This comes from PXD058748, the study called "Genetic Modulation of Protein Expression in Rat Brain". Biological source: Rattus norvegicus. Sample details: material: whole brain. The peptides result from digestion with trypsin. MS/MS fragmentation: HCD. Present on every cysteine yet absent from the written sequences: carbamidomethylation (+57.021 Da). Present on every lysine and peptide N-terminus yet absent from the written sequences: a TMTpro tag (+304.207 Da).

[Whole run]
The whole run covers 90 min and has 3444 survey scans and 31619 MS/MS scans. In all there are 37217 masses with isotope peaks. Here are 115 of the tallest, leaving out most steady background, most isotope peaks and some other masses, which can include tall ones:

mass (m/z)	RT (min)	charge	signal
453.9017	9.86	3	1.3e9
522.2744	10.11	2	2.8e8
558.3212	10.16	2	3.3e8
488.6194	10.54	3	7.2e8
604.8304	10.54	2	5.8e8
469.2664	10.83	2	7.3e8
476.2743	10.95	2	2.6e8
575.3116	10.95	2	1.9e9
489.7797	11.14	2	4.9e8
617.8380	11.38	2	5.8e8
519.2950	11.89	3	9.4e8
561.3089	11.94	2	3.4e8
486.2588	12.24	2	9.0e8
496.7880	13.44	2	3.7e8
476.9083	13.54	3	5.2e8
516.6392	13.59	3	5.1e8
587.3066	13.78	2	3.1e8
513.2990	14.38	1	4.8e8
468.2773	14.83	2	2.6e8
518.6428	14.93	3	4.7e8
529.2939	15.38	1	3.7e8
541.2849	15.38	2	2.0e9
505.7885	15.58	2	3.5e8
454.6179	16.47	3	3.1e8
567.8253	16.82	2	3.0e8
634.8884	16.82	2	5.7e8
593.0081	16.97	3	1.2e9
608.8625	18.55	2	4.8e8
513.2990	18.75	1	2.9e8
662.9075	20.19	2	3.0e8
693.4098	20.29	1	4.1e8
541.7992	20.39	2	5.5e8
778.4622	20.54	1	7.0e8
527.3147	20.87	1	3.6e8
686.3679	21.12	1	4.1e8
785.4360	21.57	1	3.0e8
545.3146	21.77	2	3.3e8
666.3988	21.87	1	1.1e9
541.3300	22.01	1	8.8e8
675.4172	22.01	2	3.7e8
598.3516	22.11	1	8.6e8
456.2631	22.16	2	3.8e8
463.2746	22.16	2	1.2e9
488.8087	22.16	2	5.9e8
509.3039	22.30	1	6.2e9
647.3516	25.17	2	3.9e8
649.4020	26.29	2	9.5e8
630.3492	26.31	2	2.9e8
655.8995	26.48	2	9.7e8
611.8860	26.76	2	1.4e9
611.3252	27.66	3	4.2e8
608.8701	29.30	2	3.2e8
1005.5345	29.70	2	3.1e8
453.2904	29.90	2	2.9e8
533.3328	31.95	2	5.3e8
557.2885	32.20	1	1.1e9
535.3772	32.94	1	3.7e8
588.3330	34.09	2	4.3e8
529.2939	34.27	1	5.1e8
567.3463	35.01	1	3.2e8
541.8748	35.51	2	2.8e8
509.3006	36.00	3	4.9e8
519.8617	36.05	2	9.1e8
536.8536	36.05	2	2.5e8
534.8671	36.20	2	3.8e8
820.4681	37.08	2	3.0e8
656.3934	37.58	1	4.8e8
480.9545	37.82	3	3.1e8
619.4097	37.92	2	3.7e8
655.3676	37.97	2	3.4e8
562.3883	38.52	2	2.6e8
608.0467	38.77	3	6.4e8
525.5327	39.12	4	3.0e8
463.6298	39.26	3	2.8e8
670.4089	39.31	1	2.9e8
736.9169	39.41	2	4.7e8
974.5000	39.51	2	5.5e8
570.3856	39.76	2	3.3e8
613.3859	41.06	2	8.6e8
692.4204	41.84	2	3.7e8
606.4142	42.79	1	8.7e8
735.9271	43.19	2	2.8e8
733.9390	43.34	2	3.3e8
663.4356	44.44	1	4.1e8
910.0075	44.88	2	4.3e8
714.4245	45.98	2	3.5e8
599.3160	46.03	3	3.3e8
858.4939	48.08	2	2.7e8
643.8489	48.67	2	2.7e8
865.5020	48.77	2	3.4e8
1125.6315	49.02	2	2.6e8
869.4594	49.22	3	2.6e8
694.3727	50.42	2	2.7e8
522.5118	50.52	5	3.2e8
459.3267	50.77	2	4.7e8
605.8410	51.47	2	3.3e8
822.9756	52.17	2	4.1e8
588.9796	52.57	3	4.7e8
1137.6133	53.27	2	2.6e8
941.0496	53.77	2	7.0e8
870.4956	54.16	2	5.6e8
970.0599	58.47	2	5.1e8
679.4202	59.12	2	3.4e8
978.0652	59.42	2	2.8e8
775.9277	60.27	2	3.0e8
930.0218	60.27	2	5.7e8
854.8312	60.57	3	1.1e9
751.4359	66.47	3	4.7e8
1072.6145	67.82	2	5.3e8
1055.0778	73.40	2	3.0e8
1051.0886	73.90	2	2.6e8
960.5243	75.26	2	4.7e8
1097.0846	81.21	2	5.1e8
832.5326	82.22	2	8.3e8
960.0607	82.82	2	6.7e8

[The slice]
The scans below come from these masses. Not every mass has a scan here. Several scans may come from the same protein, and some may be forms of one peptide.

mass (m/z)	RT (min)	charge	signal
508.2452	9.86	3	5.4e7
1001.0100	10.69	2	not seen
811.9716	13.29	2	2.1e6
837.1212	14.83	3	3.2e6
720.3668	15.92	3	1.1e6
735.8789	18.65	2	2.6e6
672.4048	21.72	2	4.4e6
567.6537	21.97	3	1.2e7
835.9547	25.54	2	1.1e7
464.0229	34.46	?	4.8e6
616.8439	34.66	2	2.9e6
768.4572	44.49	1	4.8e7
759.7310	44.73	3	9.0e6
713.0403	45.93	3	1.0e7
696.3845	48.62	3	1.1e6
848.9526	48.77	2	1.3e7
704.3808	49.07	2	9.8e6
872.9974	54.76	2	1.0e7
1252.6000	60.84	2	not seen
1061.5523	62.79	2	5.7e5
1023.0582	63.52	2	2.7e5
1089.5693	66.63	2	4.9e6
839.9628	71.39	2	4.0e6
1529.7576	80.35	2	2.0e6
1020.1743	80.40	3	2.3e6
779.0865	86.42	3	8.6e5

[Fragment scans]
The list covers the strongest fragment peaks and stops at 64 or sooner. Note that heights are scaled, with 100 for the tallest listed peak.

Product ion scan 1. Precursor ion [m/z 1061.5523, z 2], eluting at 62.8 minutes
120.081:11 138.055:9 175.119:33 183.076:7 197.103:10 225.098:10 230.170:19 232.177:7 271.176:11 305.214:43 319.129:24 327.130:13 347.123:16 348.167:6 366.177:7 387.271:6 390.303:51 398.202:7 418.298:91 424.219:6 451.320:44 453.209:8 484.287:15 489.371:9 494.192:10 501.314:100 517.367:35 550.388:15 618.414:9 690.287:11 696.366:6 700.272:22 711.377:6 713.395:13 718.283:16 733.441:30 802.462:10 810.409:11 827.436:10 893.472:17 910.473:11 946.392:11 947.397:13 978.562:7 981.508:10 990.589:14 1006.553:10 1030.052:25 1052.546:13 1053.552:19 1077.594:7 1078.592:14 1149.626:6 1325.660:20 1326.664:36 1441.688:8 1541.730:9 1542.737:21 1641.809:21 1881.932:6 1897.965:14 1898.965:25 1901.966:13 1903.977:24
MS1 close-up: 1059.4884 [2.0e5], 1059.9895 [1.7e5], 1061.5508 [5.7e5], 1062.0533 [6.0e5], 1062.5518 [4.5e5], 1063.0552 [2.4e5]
Rank 1: LVTDCIAAM[Oxidation]NPDNVLR - near certain
Source protein: 3'(2'),5'-bisphosphate nucleotidase 1 (Bpnt1, Q9Z1N4)
Assigned peaks: 175.119 is y1; 271.176 is y2-NH3; 305.214 is intact tag; 327.130 is internal NPD; 387.271 is y3; 390.303 is a1; 418.298 is b1; 484.287 is y4-NH3; 489.371 is a2; 501.314 is y4; 517.367 is b2; 618.414 is b3; 696.366 is y6-NH3; 713.395 is y6; 733.441 is b4; 810.409 is y7-NH3; 827.436 is y7; 893.472 is b5; 910.473 is y8-CH4SO; 978.562 is a6; 981.508 is y9-CH4SO; 1006.553 is b6; 1052.546 is prec-H2O²⁺; 1077.594 is b7; 1325.660 is y12-CH4SO; 1541.730 is y14-CH4SO

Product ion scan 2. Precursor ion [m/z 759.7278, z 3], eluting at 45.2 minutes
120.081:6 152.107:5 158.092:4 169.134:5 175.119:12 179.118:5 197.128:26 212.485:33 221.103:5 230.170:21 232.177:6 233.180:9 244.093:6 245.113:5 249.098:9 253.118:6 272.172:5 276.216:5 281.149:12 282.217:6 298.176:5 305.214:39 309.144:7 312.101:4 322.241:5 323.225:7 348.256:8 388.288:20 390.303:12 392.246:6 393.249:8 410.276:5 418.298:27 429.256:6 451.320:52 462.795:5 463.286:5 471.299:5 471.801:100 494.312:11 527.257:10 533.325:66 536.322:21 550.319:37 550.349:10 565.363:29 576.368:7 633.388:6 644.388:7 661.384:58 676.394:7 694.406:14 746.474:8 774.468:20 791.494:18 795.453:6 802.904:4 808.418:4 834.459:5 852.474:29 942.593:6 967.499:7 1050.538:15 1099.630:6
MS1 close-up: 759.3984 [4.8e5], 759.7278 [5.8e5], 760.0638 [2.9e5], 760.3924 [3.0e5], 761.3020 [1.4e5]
Rank 1: IDQLM[Oxidation]IEM[Oxidation]DGTENK - near certain
Source protein: Alpha-enolase (Eno1, P04764)
Assigned peaks: 305.214 is intact tag; 390.303 is a1; 418.298 is b1; 451.320 is y1; 533.325 is b2; 565.363 is y2; 633.388 is a3; 661.384 is b3; 676.394 is y3-H2O; 694.406 is y3; 746.474 is a4; 774.468 is b4; 795.453 is y4; 834.459 is y5-H2O; 852.474 is y5; 967.499 is y6; 1050.538 is y7-CH4SO; 1099.630 is b7-CH4SO

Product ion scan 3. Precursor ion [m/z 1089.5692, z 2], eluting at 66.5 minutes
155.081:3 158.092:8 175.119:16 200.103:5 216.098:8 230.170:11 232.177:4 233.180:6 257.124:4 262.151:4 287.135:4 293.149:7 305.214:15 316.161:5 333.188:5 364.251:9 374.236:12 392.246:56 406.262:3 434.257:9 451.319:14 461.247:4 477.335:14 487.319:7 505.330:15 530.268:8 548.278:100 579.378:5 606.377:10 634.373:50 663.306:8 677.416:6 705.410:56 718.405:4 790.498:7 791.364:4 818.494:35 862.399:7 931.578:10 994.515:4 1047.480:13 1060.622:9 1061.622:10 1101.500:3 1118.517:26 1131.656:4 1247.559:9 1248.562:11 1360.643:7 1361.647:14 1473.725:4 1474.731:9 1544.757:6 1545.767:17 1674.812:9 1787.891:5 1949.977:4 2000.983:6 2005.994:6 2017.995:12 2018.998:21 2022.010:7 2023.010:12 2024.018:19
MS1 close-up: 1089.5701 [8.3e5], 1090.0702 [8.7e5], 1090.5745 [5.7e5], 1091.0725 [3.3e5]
Rank 1: SIEALLEAGQAQDSQASR - near certain
Source protein: Ribosome-binding protein 1 (Rrbp1, F1M853)
Assigned peaks: 158.092 is y1-NH3; 175.119 is y1; 200.103 is internal QA; 216.098 is internal SQ; 257.124 is internal AGQ; 262.151 is y2; 287.135 is internal SQA; 305.214 is intact tag; 316.161 is y3-NH3; 333.188 is y3; 364.251 is a1; 392.246 is b1; 461.247 is y4; 477.335 is a2; 487.319 is b2-H2O; 505.330 is b2; 530.268 is y5-H2O; 548.278 is y5; 606.377 is a3; 634.373 is b3; 663.306 is y6; 677.416 is a4; 705.410 is b4; 790.498 is a5; 791.364 is y7; 818.494 is b5; 862.399 is y8; 931.578 is b6; 1047.480 is y10; 1060.622 is b7; 1061.622 is b7 iso1; 1101.500 is y11-NH3; 1118.517 is y11; 1131.656 is b8; 1247.559 is y12; 1248.562 is y12 iso1; 1360.643 is y13; 1473.725 is y14; 1544.757 is y15

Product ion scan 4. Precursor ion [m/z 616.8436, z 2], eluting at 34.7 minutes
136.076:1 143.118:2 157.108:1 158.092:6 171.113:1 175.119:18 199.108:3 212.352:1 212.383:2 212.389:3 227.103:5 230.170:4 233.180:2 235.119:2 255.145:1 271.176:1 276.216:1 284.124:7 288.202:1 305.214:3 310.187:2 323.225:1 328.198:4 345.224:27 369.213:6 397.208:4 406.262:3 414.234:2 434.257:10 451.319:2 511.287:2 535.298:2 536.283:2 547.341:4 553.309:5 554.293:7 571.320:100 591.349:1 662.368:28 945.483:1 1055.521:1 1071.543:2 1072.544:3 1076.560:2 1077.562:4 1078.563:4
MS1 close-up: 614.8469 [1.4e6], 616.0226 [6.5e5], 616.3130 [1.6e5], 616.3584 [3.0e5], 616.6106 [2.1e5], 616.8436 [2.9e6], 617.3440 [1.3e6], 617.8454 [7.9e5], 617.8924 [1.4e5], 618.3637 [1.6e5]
Rank 1: ELDPEGLR - near certain
Source protein: Protein OS-9 (Os9, Q5RKH6)
Assigned peaks: 143.118 is internal GL-CO; 157.108 is y1-H2O; 158.092 is y1-NH3; 171.113 is internal GL; 175.119 is y1; 199.108 is internal PE-CO; 227.103 is internal PE; 271.176 is y2-NH3; 284.124 is internal PEG; 288.202 is y2; 305.214 is intact tag; 328.198 is y3-NH3; 345.224 is y3; 397.208 is internal PEGL; 406.262 is a1; 434.257 is b1; 547.341 is b2; 553.309 is y5-H2O; 554.293 is y5-NH3; 571.320 is y5; 662.368 is b3; 945.483 is b6

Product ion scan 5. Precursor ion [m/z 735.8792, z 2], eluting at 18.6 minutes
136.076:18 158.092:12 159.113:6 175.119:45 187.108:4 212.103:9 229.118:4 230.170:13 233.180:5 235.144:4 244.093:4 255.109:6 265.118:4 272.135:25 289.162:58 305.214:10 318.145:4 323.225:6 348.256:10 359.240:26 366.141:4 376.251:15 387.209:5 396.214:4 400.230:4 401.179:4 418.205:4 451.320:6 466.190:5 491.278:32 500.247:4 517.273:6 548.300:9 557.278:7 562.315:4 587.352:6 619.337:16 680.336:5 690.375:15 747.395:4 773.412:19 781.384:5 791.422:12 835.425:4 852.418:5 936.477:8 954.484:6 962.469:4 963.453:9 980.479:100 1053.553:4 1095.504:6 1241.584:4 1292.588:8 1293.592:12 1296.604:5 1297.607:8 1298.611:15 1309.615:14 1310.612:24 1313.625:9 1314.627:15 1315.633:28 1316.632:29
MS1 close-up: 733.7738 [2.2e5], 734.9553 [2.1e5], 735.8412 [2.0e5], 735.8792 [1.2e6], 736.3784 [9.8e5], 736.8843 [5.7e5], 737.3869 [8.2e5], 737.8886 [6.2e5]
Rank 1: ADGAATYVENR - near certain
Source protein: sphingosine kinase (Sphk2, A6JB73)
Assigned peaks: 136.076 is imm. Y; 158.092 is y1-NH3; 175.119 is y1; 229.118 is internal VE; 244.093 is internal EN; 265.118 is internal TY; 272.135 is y2-NH3; 289.162 is y2; 305.214 is intact tag; 348.256 is a1; 376.251 is b1; 401.179 is y3-NH3; 418.205 is y3; 491.278 is b2; 500.247 is y4-NH3; 517.273 is y4; 548.300 is b3; 619.337 is b4; 680.336 is y5; 690.375 is b5; 773.412 is b6-H2O; 781.384 is y6; 791.422 is b6; 852.418 is y7; 936.477 is b7-H2O; 954.484 is b7; 962.469 is y9-H2O; 963.453 is y9-NH3; 980.479 is y9; 1053.553 is b8; 1095.504 is y10

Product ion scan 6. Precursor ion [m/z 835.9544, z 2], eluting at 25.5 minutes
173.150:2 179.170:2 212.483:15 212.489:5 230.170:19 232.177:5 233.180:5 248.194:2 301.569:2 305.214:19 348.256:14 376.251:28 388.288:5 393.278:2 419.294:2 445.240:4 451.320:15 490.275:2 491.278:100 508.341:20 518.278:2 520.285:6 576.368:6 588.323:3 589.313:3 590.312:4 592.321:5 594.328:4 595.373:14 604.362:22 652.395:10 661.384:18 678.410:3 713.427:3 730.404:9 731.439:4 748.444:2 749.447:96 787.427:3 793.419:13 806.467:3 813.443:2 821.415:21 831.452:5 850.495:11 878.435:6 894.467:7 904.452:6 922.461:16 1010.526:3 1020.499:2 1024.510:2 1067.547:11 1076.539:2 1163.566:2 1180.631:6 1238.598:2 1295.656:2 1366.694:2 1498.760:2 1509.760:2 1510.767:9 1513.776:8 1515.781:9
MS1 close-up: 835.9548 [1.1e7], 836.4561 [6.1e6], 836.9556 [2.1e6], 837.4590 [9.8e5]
Rank 1: ADIGCTPGSGK - near certain
Source protein: Complement C3 (C3, P01026)
Assigned peaks: 305.214 is intact tag; 348.256 is a1; 376.251 is b1; 451.320 is y1; 491.278 is b2; 508.341 is y2; 576.368 is a3; 595.373 is y3; 604.362 is b3; 652.395 is y4; 661.384 is b4; 731.439 is y5-H2O; 749.447 is y5; 793.419 is a5; 821.415 is b5; 850.495 is y6; 894.467 is a6; 904.452 is b6-H2O; 922.461 is b6; 1010.526 is y7; 1067.547 is y8; 1076.539 is b8; 1163.566 is b9; 1180.631 is y9; 1295.656 is y10

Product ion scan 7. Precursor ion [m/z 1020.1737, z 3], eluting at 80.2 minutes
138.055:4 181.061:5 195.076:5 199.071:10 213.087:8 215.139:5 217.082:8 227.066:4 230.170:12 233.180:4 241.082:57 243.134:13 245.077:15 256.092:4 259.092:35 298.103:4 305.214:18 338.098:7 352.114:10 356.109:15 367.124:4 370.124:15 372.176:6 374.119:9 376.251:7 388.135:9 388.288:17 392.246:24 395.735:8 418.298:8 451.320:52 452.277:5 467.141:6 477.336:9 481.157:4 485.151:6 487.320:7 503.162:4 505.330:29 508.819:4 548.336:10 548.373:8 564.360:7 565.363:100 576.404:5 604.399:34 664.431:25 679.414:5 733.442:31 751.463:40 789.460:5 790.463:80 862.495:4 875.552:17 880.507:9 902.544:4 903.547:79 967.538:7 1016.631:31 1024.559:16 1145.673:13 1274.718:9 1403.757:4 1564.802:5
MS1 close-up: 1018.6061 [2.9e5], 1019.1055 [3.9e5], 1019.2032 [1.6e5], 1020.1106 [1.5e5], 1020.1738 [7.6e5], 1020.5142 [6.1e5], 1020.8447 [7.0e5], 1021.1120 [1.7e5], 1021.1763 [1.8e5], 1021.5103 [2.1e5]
Rank 1: SIVEGIIEEEEEDEEGSESVNK - near certain
Source protein: Protein phosphatase methylesterase 1 (Ppme1, Q4FZT2)
Assigned peaks: 199.071 is internal SE-H2O; 215.139 is internal IE-CO; 217.082 is internal SE; 227.066 is internal ED-H2O; 241.082 is internal EE-H2O; 243.134 is internal IE; 245.077 is internal ED; 259.092 is internal EE; 305.214 is intact tag; 356.109 is internal EED-H2O; 370.124 is internal EEE-H2O; 372.176 is internal IEE; 374.119 is internal EED; 388.135 is internal EEE; 392.246 is b1; 451.320 is y1; 477.336 is a2; 487.320 is b2-H2O; 503.162 is internal EEED; 505.330 is b2; 548.336 is y2-NH3; 565.363 is y2; 576.404 is a3; 604.399 is b3; 664.431 is y3; 733.442 is b4; 751.463 is y4; 790.463 is b5; 862.495 is y5-H2O; 875.552 is a6; 880.507 is y5; 903.547 is b6; 967.538 is y6; 1016.631 is b7; 1024.559 is y7; 1145.673 is b8; 1274.718 is b9; 1403.757 is b10

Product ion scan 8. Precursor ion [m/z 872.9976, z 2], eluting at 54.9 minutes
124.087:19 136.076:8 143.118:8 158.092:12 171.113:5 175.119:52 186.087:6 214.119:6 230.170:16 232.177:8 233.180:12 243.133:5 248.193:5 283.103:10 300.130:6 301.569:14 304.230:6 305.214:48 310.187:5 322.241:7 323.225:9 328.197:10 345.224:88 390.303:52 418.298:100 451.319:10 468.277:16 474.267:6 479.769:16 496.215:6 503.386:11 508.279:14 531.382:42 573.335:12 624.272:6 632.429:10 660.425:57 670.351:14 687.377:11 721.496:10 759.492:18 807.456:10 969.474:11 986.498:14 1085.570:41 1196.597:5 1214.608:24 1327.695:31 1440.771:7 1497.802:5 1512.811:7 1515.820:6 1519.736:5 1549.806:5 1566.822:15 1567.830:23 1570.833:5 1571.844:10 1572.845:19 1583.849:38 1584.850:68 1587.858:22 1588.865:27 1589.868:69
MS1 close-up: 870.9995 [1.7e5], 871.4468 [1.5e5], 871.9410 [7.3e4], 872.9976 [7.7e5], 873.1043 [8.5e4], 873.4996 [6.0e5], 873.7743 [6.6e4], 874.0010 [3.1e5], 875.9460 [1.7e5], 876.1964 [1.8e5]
Rank 1: LIEVNGQNVEGLR - near certain
Source protein: Na(+)/H(+) exchange regulatory cofactor NHE-RF2 (Nherf2, Q920G2)
Assigned peaks: 143.118 is internal GL-CO; 158.092 is y1-NH3; 171.113 is internal GL; 175.119 is y1; 186.087 is internal GQ; 214.119 is internal VN; 243.133 is internal IE; 300.130 is internal NGQ; 305.214 is intact tag; 328.197 is y3-NH3; 345.224 is y3; 390.303 is a1; 418.298 is b1; 474.267 is y4; 503.386 is a2; 531.382 is b2; 573.335 is y5; 632.429 is a3; 660.425 is b3; 670.351 is y6-NH3; 687.377 is y6; 759.492 is b4; 969.474 is y9-NH3; 986.498 is y9; 1085.570 is y10; 1196.597 is y11-H2O; 1214.608 is y11; 1327.695 is y12; 1440.771 is b11-NH3

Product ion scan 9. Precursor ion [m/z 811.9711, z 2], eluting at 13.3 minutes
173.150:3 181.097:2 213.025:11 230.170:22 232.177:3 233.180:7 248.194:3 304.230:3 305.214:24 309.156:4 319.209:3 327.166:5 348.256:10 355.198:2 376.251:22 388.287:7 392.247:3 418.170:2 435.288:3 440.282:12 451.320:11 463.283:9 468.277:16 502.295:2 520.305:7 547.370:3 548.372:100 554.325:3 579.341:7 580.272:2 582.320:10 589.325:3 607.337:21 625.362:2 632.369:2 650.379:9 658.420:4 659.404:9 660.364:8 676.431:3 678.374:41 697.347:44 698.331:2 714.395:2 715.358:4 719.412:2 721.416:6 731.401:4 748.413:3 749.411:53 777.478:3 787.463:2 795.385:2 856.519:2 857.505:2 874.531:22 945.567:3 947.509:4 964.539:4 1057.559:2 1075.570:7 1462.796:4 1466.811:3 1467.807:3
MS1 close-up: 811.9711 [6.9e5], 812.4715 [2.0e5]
Rank 1: ASGSAAPTQPK - near certain
Source protein: H1.10 linker histone (H1f10, D3ZIX4)
Assigned peaks: 305.214 is intact tag; 309.156 is internal PTQ-H2O; 327.166 is internal PTQ; 348.256 is a1; 376.251 is b1; 435.288 is a2; 451.320 is y1; 463.283 is b2; 502.295 is b3-H2O; 520.305 is b3; 548.372 is y2; 579.341 is a4; 589.325 is b4-H2O; 607.337 is b4; 650.379 is a5; 658.420 is y3-H2O; 659.404 is y3-NH3; 660.364 is b5-H2O; 676.431 is y3; 678.374 is b5; 721.416 is a6; 731.401 is b6-H2O; 749.411 is b6; 777.478 is y4; 856.519 is y5-H2O; 857.505 is y5-NH3; 874.531 is y5; 945.567 is y6; 947.509 is b8; 1057.559 is b9-H2O; 1075.570 is b9

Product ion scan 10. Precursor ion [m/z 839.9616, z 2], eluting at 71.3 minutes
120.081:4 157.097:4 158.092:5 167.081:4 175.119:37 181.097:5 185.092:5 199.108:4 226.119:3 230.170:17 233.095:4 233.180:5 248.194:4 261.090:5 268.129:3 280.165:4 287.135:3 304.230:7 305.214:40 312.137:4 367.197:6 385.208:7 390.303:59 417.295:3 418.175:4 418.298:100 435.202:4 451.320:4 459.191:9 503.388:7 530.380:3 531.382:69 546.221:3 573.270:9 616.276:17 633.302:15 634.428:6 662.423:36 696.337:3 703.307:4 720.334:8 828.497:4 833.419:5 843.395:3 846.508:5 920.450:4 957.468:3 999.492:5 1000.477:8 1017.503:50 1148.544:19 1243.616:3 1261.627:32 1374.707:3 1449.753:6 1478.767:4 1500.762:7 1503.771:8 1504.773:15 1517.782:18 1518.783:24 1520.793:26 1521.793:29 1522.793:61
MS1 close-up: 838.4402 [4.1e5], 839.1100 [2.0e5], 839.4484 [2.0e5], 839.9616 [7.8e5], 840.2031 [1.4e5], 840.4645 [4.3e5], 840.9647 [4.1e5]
Rank 1: ILMPSLSPTMER - near certain
Source protein: Dihydrolipoamide acetyltransferase component of pyruvate dehydrogenase complex (LOC311254, A6HNQ4)
Assigned peaks: 157.097 is internal PS-CO; 158.092 is y1-NH3; 167.081 is internal PS-H2O; 175.119 is y1; 181.097 is internal PT-H2O; 185.092 is internal PS; 199.108 is internal PT; 233.095 is internal TM; 261.090 is internal ME; 287.135 is y2-NH3; 305.214 is intact tag; 385.208 is internal PSLS; 390.303 is a1; 418.175 is y3-NH3; 418.298 is b1; 435.202 is y3; 459.191 is internal PTME; 503.388 is a2; 531.382 is b2; 616.276 is y5-NH3; 633.302 is y5; 634.428 is a3; 662.423 is b3; 703.307 is y6-NH3; 720.334 is y6; 828.497 is b5-H2O; 833.419 is y7; 846.508 is b5; 920.450 is y8; 999.492 is y9-H2O; 1000.477 is y9-NH3; 1017.503 is y9; 1148.544 is y10; 1243.616 is y11-H2O; 1261.627 is y11

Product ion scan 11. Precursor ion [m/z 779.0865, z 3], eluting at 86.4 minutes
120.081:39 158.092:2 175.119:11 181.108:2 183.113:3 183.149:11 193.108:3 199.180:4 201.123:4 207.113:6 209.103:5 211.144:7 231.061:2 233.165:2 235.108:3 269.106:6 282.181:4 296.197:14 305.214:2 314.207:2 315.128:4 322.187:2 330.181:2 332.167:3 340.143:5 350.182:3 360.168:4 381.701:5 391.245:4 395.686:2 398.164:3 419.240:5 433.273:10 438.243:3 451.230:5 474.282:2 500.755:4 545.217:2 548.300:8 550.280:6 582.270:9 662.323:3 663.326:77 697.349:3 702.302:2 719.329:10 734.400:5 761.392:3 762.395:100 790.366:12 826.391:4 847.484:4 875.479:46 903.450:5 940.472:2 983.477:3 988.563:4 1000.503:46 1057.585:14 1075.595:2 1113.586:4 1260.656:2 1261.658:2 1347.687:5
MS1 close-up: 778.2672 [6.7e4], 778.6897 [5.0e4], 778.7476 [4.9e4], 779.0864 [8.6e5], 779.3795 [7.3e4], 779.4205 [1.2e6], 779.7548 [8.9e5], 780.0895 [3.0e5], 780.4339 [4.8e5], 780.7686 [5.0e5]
Rank 1: QDDVLISFLPLAHMFER - near certain
Source protein: a variant or close relative of Long-chain-fatty-acid--CoA ligase 6 (Acsl6, P33124)
Assigned peaks: 120.081 is imm. F; 158.092 is y1-NH3; 175.119 is y1; 181.108 is internal AH-CO; 183.113 is internal IS-H2O; 183.149 is internal LP-CO; 201.123 is internal IS; 207.113 is internal SF-CO; 209.103 is internal AH; 211.144 is internal LP; 231.061 is internal DD; 235.108 is internal SF; 269.106 is internal HM; 282.181 is internal PLA; 296.197 is internal LIS-H2O; 305.214 is intact tag; 314.207 is internal LIS; 322.187 is internal LAH; 340.143 is internal AHM; 360.168 is y5²⁺; 395.686 is y6²⁺; 419.240 is internal PLAH; 433.273 is b1; 451.230 is y3; 500.755 is y8²⁺; 545.217 is internal HMFE; 548.300 is b2; 550.280 is internal PLAHM; 582.270 is y4; 663.326 is b3; 697.349 is internal PLAHMF; 702.302 is y5-NH3; 719.329 is y5; 734.400 is a4; 762.395 is b4; 790.366 is y6; 847.484 is a5; 875.479 is b5; 903.450 is y7; 983.477 is y8-NH3; 988.563 is b6; 1000.503 is y8; 1057.585 is b7-H2O; 1075.595 is b7; 1113.586 is y9; 1260.656 is y10; 1261.658 is y10 iso1; 1347.687 is y11

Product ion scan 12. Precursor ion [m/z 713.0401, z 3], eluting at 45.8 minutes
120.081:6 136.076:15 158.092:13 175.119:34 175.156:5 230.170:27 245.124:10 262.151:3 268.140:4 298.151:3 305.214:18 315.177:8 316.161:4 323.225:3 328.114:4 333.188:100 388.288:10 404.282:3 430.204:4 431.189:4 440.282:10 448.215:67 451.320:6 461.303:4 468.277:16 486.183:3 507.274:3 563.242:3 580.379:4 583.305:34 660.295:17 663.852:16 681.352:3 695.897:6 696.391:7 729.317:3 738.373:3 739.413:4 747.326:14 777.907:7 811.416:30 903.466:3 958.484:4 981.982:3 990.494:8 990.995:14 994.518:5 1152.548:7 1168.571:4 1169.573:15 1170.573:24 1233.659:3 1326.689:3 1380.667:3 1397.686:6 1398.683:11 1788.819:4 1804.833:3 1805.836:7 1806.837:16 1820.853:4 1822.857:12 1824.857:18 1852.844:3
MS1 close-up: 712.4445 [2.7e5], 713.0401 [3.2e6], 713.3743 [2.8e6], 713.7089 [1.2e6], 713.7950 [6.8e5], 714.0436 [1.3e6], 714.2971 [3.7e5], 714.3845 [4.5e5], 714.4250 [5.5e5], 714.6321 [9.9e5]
Rank 1: YDLDFKSPDDASR - near certain
Source protein: Alpha-enolase (Eno1, P04764)
Assigned peaks: 120.081 is imm. F; 136.076 is imm. Y; 158.092 is y1-NH3; 175.119 is y1; 245.124 is y2-NH3; 262.151 is y2; 305.214 is intact tag; 315.177 is y3-H2O; 316.161 is y3-NH3; 328.114 is internal PDD; 333.188 is y3; 430.204 is y4-H2O; 431.189 is y4-NH3; 440.282 is a1; 448.215 is y4; 468.277 is b1; 486.183 is internal PDDAS; 563.242 is y5; 580.379 is internal FK; 583.305 is b2; 660.295 is y6; 663.852 is y9²⁺; 695.897 is b6²⁺; 696.391 is b3; 729.317 is y7-H2O; 739.413 is b7²⁺; 747.326 is y7; 777.907 is y11²⁺; 811.416 is b4; 958.484 is b5; 1326.689 is y9

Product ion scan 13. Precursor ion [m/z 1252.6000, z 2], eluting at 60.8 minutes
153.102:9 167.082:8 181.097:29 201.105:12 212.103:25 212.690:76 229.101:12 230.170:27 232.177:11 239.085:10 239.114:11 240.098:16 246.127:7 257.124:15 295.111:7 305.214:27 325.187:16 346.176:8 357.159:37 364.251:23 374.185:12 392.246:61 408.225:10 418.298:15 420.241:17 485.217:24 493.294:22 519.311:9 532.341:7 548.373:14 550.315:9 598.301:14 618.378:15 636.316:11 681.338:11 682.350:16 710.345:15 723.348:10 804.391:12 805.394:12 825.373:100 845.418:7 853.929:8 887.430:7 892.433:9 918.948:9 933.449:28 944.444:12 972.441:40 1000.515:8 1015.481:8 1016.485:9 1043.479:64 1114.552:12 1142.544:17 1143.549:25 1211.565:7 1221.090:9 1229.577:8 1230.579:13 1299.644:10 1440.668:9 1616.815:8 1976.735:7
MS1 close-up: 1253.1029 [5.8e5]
Rank 1: STGCDFAVSPNLM[Oxidation]PMQQIST - very likely
Source protein: Succinyl-CoA:3-ketoacid coenzyme A transferase 1, mitochondrial (Oxct1, B2GV06)
Assigned peaks: 305.214 is intact tag; 325.187 is internal PNL; 357.159 is internal PMQ; 364.251 is a1; 392.246 is b1; 485.217 is internal PMQQ; 493.294 is b2; 550.315 is b3; 598.301 is internal PMQQI; 682.350 is a4; 710.345 is b4; 804.391 is y7; 805.394 is y7 iso1; 825.373 is b5; 887.430 is y8-CH4SO; 944.444 is a6; 972.441 is b6; 1000.515 is y9-CH4SO; 1015.481 is a7; 1016.485 is a7 iso1; 1043.479 is b7; 1114.552 is a8; 1142.544 is b8; 1211.565 is b9-H2O; 1229.577 is b9; 1440.668 is b11

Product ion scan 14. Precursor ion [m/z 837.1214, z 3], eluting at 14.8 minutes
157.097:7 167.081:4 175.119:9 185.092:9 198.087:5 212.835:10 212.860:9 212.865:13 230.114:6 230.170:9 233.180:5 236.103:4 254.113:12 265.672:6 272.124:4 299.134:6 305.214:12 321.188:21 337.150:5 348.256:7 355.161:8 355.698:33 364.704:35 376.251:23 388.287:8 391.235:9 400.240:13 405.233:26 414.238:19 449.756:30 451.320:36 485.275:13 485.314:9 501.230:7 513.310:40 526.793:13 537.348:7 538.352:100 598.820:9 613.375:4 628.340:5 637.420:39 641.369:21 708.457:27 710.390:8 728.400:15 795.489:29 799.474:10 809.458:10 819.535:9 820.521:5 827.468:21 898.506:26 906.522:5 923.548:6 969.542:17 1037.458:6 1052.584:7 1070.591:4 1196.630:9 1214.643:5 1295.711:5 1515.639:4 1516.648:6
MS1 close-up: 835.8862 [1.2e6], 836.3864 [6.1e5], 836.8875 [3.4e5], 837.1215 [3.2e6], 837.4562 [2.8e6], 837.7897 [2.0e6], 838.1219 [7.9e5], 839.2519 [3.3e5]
Rank 1: AHQSVAATGSPSSTQSAVSK - near certain
Source protein: NADH dehydrogenase [ubiquinone] iron-sulfur protein 7, mitochondrial (Ndufs7, A6K8N6)
Assigned peaks: 157.097 is internal SP-CO; 167.081 is internal SP-H2O; 185.092 is internal SP; 230.114 is internal TQ; 254.113 is internal SPS-H2O; 272.124 is internal SPS; 305.214 is intact tag; 321.188 is b3²⁺; 348.256 is a1; 355.698 is b4-H2O²⁺; 364.704 is b4²⁺; 376.251 is b1; 405.233 is b5-H2O²⁺; 414.238 is b5²⁺; 449.756 is b6²⁺; 451.320 is y1; 485.275 is b7²⁺; 485.314 is a2; 501.230 is internal PSSTQ; 513.310 is b2; 526.793 is b8-H2O²⁺; 538.352 is y2; 598.820 is b10-H2O²⁺; 613.375 is a3; 637.420 is y3; 641.369 is b3; 708.457 is y4; 710.390 is b4-H2O; 728.400 is b4; 795.489 is y5; 799.474 is a5; 809.458 is b5-H2O; 827.468 is b5; 898.506 is b6; 906.522 is y6-NH3; 923.548 is y6; 969.542 is b7; 1052.584 is b8-H2O; 1070.591 is b8; 1196.630 is b10-H2O; 1214.643 is b10; 1295.711 is y10

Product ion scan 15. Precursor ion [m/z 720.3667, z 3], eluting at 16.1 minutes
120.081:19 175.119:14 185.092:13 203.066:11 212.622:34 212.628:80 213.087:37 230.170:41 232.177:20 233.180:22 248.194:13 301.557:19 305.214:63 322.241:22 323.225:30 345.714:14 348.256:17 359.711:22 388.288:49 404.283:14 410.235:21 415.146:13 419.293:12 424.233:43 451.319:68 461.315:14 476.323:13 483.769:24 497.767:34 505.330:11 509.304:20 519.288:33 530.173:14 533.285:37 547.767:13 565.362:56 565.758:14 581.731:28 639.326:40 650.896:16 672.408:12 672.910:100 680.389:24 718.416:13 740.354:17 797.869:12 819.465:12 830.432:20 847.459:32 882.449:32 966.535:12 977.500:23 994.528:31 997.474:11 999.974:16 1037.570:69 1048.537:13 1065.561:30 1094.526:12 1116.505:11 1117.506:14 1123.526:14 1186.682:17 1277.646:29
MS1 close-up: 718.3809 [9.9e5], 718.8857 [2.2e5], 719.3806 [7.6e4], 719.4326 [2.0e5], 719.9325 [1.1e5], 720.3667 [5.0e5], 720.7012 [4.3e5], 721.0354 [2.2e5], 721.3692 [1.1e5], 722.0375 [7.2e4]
Rank 1: RQEEFAPDSDDNK - near certain
Source protein: Inverted formin 2 (Inf2, A0ABK0LVR6)
Assigned peaks: 120.081 is imm. F; 305.214 is intact tag; 359.711 is b3²⁺; 415.146 is internal PDSD; 424.233 is b4²⁺; 451.319 is y1; 461.315 is b1; 497.767 is b5²⁺; 530.173 is internal PDSDD; 533.285 is b6²⁺; 547.767 is y7²⁺; 565.362 is y2; 639.326 is b8²⁺; 680.389 is y3; 718.416 is b3; 740.354 is b10²⁺; 797.869 is b11²⁺; 819.465 is a4; 830.432 is b4-NH3; 847.459 is b4; 882.449 is y5; 966.535 is a5; 977.500 is b5-NH3; 994.528 is b5; 997.474 is y6; 1037.570 is a6; 1048.537 is b6-NH3; 1065.561 is b6; 1094.526 is y7; 1277.646 is b8

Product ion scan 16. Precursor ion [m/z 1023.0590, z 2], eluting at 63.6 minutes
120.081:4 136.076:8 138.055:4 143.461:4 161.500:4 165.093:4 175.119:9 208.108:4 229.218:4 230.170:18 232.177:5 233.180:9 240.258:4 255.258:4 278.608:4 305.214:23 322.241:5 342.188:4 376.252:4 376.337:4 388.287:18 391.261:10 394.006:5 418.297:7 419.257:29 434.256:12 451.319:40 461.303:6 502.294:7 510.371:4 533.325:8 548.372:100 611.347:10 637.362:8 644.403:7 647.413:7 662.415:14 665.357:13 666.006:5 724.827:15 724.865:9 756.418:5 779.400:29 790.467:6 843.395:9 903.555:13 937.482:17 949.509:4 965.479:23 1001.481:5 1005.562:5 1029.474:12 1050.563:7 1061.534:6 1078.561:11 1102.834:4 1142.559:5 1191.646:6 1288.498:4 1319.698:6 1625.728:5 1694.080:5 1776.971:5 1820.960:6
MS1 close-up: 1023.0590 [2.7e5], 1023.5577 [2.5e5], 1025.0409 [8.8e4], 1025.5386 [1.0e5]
Rank 1: NM[Oxidation]YNWLLQNPK - near certain
Source protein: Auxilin (Dnajc6, A0A8I6AMT9)
Assigned peaks: 136.076 is imm. Y; 305.214 is intact tag; 391.261 is a1; 419.257 is b1; 451.319 is y1; 502.294 is b2-CH4SO; 548.372 is y2; 644.403 is y3-H2O; 662.415 is y3; 665.357 is b3-CH4SO; 779.400 is b4-CH4SO; 790.467 is y4; 843.395 is b4; 903.555 is y5; 965.479 is b5-CH4SO; 1001.481 is a5; 1029.474 is b5; 1078.561 is b6-CH4SO; 1142.559 is b6; 1191.646 is b7-CH4SO; 1319.698 is b8-CH4SO

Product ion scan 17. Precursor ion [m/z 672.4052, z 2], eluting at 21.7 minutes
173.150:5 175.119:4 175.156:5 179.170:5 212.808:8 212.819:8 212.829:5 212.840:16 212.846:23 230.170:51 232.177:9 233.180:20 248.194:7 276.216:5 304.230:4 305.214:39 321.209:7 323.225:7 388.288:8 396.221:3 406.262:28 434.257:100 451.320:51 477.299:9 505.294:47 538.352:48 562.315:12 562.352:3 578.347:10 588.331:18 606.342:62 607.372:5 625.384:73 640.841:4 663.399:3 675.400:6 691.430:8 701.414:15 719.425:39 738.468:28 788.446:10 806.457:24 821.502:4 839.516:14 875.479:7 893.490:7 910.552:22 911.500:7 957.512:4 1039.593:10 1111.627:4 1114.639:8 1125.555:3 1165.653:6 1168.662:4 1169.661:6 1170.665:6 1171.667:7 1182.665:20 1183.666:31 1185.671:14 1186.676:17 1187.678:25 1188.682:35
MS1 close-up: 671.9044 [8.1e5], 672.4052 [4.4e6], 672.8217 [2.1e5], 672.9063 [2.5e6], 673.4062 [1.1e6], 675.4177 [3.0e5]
Rank 1: EATLSSK - near certain
Source protein: Adenylate cyclase type 9 (Adcy9, M0R5U4)
Assigned peaks: 305.214 is intact tag; 406.262 is a1; 434.257 is b1; 451.320 is y1; 477.299 is a2; 505.294 is b2; 538.352 is y2; 578.347 is a3; 588.331 is b3-H2O; 606.342 is b3; 607.372 is y3-H2O; 625.384 is y3; 663.399 is prec-H2O²⁺; 691.430 is a4; 701.414 is b4-H2O; 719.425 is b4; 738.468 is y4; 788.446 is b5-H2O; 806.457 is b5; 821.502 is y5-H2O; 839.516 is y5; 875.479 is b6-H2O; 893.490 is b6; 910.552 is y6

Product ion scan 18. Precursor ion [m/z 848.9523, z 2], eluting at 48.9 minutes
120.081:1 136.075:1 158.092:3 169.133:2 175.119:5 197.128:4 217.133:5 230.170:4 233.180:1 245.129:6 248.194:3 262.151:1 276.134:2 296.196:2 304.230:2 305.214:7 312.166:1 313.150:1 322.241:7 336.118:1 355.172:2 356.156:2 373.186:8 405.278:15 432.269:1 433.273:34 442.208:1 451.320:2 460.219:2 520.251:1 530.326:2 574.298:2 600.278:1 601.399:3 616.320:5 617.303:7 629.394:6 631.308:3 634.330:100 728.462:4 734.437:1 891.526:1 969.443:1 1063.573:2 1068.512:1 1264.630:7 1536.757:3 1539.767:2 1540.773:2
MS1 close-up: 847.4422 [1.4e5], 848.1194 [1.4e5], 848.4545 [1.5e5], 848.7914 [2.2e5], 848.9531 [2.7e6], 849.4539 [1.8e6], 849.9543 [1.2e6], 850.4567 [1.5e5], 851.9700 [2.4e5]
Rank 1: QPVVYGDPFQSR - near certain
Source protein: Protein bassoon (Bsn, O88778)
Assigned peaks: 120.081 is imm. F; 136.075 is imm. Y; 158.092 is y1-NH3; 169.133 is internal PV-CO; 175.119 is y1; 197.128 is internal PV; 217.133 is internal PF-CO; 245.129 is internal PF; 262.151 is y2; 276.134 is internal FQ; 296.196 is internal PVV; 305.214 is intact tag; 336.118 is internal YGD; 373.186 is y3-NH3; 405.278 is a1; 433.273 is b1; 460.219 is internal PFQS; 520.251 is y4-NH3; 530.326 is b2; 601.399 is a3; 616.320 is y5-H2O; 617.303 is y5-NH3; 629.394 is b3; 631.308 is internal PVVYGD; 634.330 is y5; 728.462 is b4; 891.526 is b5; 969.443 is y8; 1063.573 is b7; 1068.512 is y9; 1264.630 is y11

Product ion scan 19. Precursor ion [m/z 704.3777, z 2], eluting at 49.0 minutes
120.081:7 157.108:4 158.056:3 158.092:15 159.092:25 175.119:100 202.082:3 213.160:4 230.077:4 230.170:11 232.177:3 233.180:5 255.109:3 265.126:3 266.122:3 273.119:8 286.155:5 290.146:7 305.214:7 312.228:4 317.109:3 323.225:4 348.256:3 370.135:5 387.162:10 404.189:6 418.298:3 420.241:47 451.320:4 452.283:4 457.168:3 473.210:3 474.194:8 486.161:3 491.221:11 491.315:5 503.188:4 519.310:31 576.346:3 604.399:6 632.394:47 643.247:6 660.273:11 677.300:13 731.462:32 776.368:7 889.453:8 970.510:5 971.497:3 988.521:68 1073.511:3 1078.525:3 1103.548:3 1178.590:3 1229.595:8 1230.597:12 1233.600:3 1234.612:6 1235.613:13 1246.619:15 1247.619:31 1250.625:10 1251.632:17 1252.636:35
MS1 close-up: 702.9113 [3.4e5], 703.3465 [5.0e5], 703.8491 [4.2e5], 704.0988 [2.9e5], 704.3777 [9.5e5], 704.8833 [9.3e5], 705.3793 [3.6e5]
Rank 1: DVLVWSNDR - near certain
Source protein: PTPRF interacting protein alpha 2 (Ppfia2, A0ABK0LRL6)
Assigned peaks: 157.108 is y1-H2O; 158.092 is y1-NH3; 159.092 is imm. W; 175.119 is y1; 202.082 is internal SN; 213.160 is internal VL; 230.077 is internal ND; 273.119 is y2-NH3; 286.155 is internal VW; 290.146 is y2; 305.214 is intact tag; 312.228 is internal VLV; 317.109 is internal SND; 387.162 is y3-NH3; 404.189 is y3; 420.241 is b1; 473.210 is y4-H2O; 474.194 is y4-NH3; 491.221 is y4; 491.315 is a2; 503.188 is internal WSND; 519.310 is b2; 604.399 is a3; 632.394 is b3; 660.273 is y5-NH3; 677.300 is y5; 731.462 is b4; 776.368 is y6; 889.453 is y7; 970.510 is y8-H2O; 971.497 is y8-NH3; 988.521 is y8

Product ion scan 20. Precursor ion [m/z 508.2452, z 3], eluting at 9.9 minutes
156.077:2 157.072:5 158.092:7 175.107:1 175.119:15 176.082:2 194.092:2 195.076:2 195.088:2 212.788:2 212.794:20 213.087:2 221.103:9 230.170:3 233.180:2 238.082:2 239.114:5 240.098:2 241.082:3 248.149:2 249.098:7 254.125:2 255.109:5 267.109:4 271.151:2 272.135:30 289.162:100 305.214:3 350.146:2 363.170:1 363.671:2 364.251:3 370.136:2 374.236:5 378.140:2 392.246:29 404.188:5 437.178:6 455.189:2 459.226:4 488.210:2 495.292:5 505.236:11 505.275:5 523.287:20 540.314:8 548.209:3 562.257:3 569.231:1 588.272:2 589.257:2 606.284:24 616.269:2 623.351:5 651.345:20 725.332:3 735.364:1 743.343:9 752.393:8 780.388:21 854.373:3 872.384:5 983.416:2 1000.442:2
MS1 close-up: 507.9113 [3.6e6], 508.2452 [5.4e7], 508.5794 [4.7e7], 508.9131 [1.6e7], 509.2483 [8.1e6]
Rank 1: SMQEHTTDNR - near certain
Source protein: Synaptojanin-1 (Synj1, Q62910)
Assigned peaks: 158.092 is y1-NH3; 175.119 is y1; 221.103 is internal HT-H2O; 239.114 is internal HT; 249.098 is internal EH-H2O; 267.109 is internal EH; 271.151 is y2-H2O; 272.135 is y2-NH3; 289.162 is y2; 305.214 is intact tag; 363.170 is y6-H2O²⁺; 364.251 is a1; 392.246 is b1; 404.188 is y3; 455.189 is internal HTTD; 459.226 is b5²⁺; 488.210 is y4-NH3; 495.292 is a2; 505.236 is y4; 505.275 is b2-H2O; 523.287 is b2; 588.272 is y5-H2O; 589.257 is y5-NH3; 606.284 is y5; 623.351 is a3; 651.345 is b3; 725.332 is y6-H2O; 743.343 is y6; 752.393 is a4; 780.388 is b4; 854.373 is y7-H2O; 872.384 is y7; 983.416 is y8-NH3; 1000.442 is y8

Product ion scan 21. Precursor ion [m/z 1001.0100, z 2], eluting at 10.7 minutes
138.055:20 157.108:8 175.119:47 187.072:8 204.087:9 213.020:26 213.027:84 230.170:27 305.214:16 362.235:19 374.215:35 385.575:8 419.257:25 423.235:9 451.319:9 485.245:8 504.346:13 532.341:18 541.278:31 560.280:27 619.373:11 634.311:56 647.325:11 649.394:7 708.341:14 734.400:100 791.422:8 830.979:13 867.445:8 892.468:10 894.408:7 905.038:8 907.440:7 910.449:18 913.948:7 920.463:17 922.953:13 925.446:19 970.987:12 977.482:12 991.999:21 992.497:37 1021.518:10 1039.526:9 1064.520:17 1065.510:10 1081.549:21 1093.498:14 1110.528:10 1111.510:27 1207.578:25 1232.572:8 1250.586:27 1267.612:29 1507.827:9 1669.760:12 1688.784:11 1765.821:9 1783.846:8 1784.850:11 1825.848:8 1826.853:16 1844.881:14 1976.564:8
Rank 1: GGLSDGEGPPGGRGEAQR - near certain
Source protein: Synaptic vesicle glycoprotein 2A (Sv2a, Q02563)
Assigned peaks: 157.108 is y1-H2O; 175.119 is y1; 187.072 is internal GE; 305.214 is intact tag; 362.235 is b1; 374.215 is y3; 419.257 is b2; 485.245 is y4-H2O; 504.346 is a3; 532.341 is b3; 541.278 is y11²⁺; 560.280 is y5; 619.373 is b4; 634.311 is y13²⁺; 734.400 is b5; 791.422 is b6; 892.468 is a7; 910.449 is y9-NH3; 913.948 is b17²⁺; 920.463 is b7; 977.482 is b8; 991.999 is prec-H2O²⁺; 992.497 is prec-NH3²⁺; 1064.520 is y11-NH3; 1081.549 is y11; 1250.586 is y13-NH3; 1267.612 is y13

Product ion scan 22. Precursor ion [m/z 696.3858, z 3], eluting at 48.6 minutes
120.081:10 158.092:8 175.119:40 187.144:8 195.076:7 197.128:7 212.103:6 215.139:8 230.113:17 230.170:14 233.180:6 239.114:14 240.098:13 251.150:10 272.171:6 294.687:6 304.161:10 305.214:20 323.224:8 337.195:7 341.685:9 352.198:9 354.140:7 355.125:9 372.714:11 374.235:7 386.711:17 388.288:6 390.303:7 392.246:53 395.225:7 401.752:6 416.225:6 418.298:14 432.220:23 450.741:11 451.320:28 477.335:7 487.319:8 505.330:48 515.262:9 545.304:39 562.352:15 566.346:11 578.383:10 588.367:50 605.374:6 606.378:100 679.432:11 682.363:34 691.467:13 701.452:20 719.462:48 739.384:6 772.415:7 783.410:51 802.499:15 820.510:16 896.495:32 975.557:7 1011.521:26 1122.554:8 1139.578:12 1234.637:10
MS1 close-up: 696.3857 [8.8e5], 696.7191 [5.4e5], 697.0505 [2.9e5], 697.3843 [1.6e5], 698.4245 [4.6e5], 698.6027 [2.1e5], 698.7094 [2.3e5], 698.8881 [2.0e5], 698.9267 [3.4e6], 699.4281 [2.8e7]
Rank 1: SLTLTQQDITHLQER - near certain
Source protein: SRSF protein kinase 1 (Srpk1, A0A9K3Y6Q8)
Assigned peaks: 158.092 is y1-NH3; 175.119 is y1; 187.144 is internal LT-CO; 197.128 is internal LT-H2O; 212.103 is internal TQ-H2O; 215.139 is internal LT; 230.113 is internal TQ; 239.114 is internal TH; 251.150 is internal HL; 304.161 is y2; 305.214 is intact tag; 341.685 is y5²⁺; 352.198 is internal ITH; 392.246 is b1; 432.220 is y3; 477.335 is a2; 487.319 is b2-H2O; 505.330 is b2; 545.304 is y4; 578.383 is a3; 588.367 is b3-H2O; 606.378 is b3; 682.363 is y5; 691.467 is a4; 701.452 is b4-H2O; 719.462 is b4; 783.410 is y6; 802.499 is b5-H2O; 820.510 is b5; 896.495 is y7; 1011.521 is y8; 1122.554 is y9-NH3; 1139.578 is y9

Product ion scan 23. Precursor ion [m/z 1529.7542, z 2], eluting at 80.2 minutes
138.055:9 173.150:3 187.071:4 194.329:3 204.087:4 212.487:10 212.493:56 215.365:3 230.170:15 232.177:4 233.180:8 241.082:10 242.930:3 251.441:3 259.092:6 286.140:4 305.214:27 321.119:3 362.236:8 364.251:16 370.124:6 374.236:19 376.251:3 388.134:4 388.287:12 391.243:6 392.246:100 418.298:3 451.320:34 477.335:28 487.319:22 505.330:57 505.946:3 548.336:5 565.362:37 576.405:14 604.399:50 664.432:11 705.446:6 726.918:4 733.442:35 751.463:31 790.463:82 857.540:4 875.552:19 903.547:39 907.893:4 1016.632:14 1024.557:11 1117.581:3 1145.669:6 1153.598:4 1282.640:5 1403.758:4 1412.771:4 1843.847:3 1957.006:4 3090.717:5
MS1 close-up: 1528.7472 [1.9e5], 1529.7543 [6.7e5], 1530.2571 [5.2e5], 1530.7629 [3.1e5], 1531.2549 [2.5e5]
Same neutral mass as scan 7, at another charge and at about the same time. Shared peaks include that scan's b7, b8, b10, y1, y2, y3, y4 and y7.
Rank 1: SIVEGIIEEEEEDEEGSESVNK - near certain
Source protein: Protein phosphatase methylesterase 1 (Ppme1, Q4FZT2)
Assigned peaks: 187.071 is internal EG; 241.082 is internal EE-H2O; 259.092 is internal EE; 286.140 is internal VEG; 305.214 is intact tag; 364.251 is a1; 370.124 is internal EEE-H2O; 388.134 is internal EEE; 392.246 is b1; 451.320 is y1; 477.335 is a2; 487.319 is b2-H2O; 505.330 is b2; 548.336 is y2-NH3; 565.362 is y2; 576.405 is a3; 604.399 is b3; 664.432 is y3; 705.446 is a4; 733.442 is b4; 751.463 is y4; 790.463 is b5; 875.552 is a6; 903.547 is b6; 1016.632 is b7; 1024.557 is y7; 1145.669 is b8; 1153.598 is y8; 1282.640 is y9; 1403.758 is b10

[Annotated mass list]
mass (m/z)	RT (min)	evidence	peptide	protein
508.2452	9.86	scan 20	SMQEHTTDNR	Synj1
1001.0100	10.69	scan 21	GGLSDGEGPPGGRGEAQR	Sv2a
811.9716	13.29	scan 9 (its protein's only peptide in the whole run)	ASGSAAPTQPK	H1f10 (rests on one peptide)
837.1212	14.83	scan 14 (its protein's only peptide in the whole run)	AHQSVAATGSPSSTQSAVSK	Ndufs7 (rests on one peptide)
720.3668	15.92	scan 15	RQEEFAPDSDDNK	Inf2
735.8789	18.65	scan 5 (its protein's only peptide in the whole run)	ADGAATYVENR	Sphk2 (rests on one peptide)
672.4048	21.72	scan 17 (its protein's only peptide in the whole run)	EATLSSK	Adcy9 (rests on one peptide)
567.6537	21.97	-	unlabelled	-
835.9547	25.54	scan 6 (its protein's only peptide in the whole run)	ADIGCTPGSGK	C3 (rests on one peptide)
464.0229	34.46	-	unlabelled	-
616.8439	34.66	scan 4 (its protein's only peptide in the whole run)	ELDPEGLR	Os9 (rests on one peptide)
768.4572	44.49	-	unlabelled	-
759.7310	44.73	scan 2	IDQLM[Oxidation]IEM[Oxidation]DGTENK	Eno1
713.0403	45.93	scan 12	YDLDFKSPDDASR	Eno1
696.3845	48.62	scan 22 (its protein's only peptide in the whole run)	SLTLTQQDITHLQER	Srpk1 (rests on one peptide)
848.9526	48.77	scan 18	QPVVYGDPFQSR	Bsn
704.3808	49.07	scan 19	DVLVWSNDR	Ppfia2
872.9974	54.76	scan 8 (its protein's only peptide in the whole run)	LIEVNGQNVEGLR	Nherf2 (rests on one peptide)
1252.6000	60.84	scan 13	STGCDFAVSPNLM[Oxidation]PMQQIST	Oxct1
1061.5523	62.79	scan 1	LVTDCIAAM[Oxidation]NPDNVLR	Bpnt1
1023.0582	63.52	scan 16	NM[Oxidation]YNWLLQNPK	Dnajc6
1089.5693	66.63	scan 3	SIEALLEAGQAQDSQASR	Rrbp1
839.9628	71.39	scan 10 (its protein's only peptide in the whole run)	ILMPSLSPTMER	Dihydrolipoamide acetyltransferase component of pyruvate dehydrogenase complex (A6HNQ4) (rests on one peptide)
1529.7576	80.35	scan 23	SIVEGIIEEEEEDEEGSESVNK	Ppme1
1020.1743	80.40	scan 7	SIVEGIIEEEEEDEEGSESVNK	Ppme1
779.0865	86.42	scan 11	QDDVLISFLPLAHMFER	a variant or close relative of Acsl6

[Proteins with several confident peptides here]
- Scans 2 and 12: 2 peptides of Alpha-enolase (Eno1, P04764). These scans cover residues 90-103 and 257-269 of its 434 residues.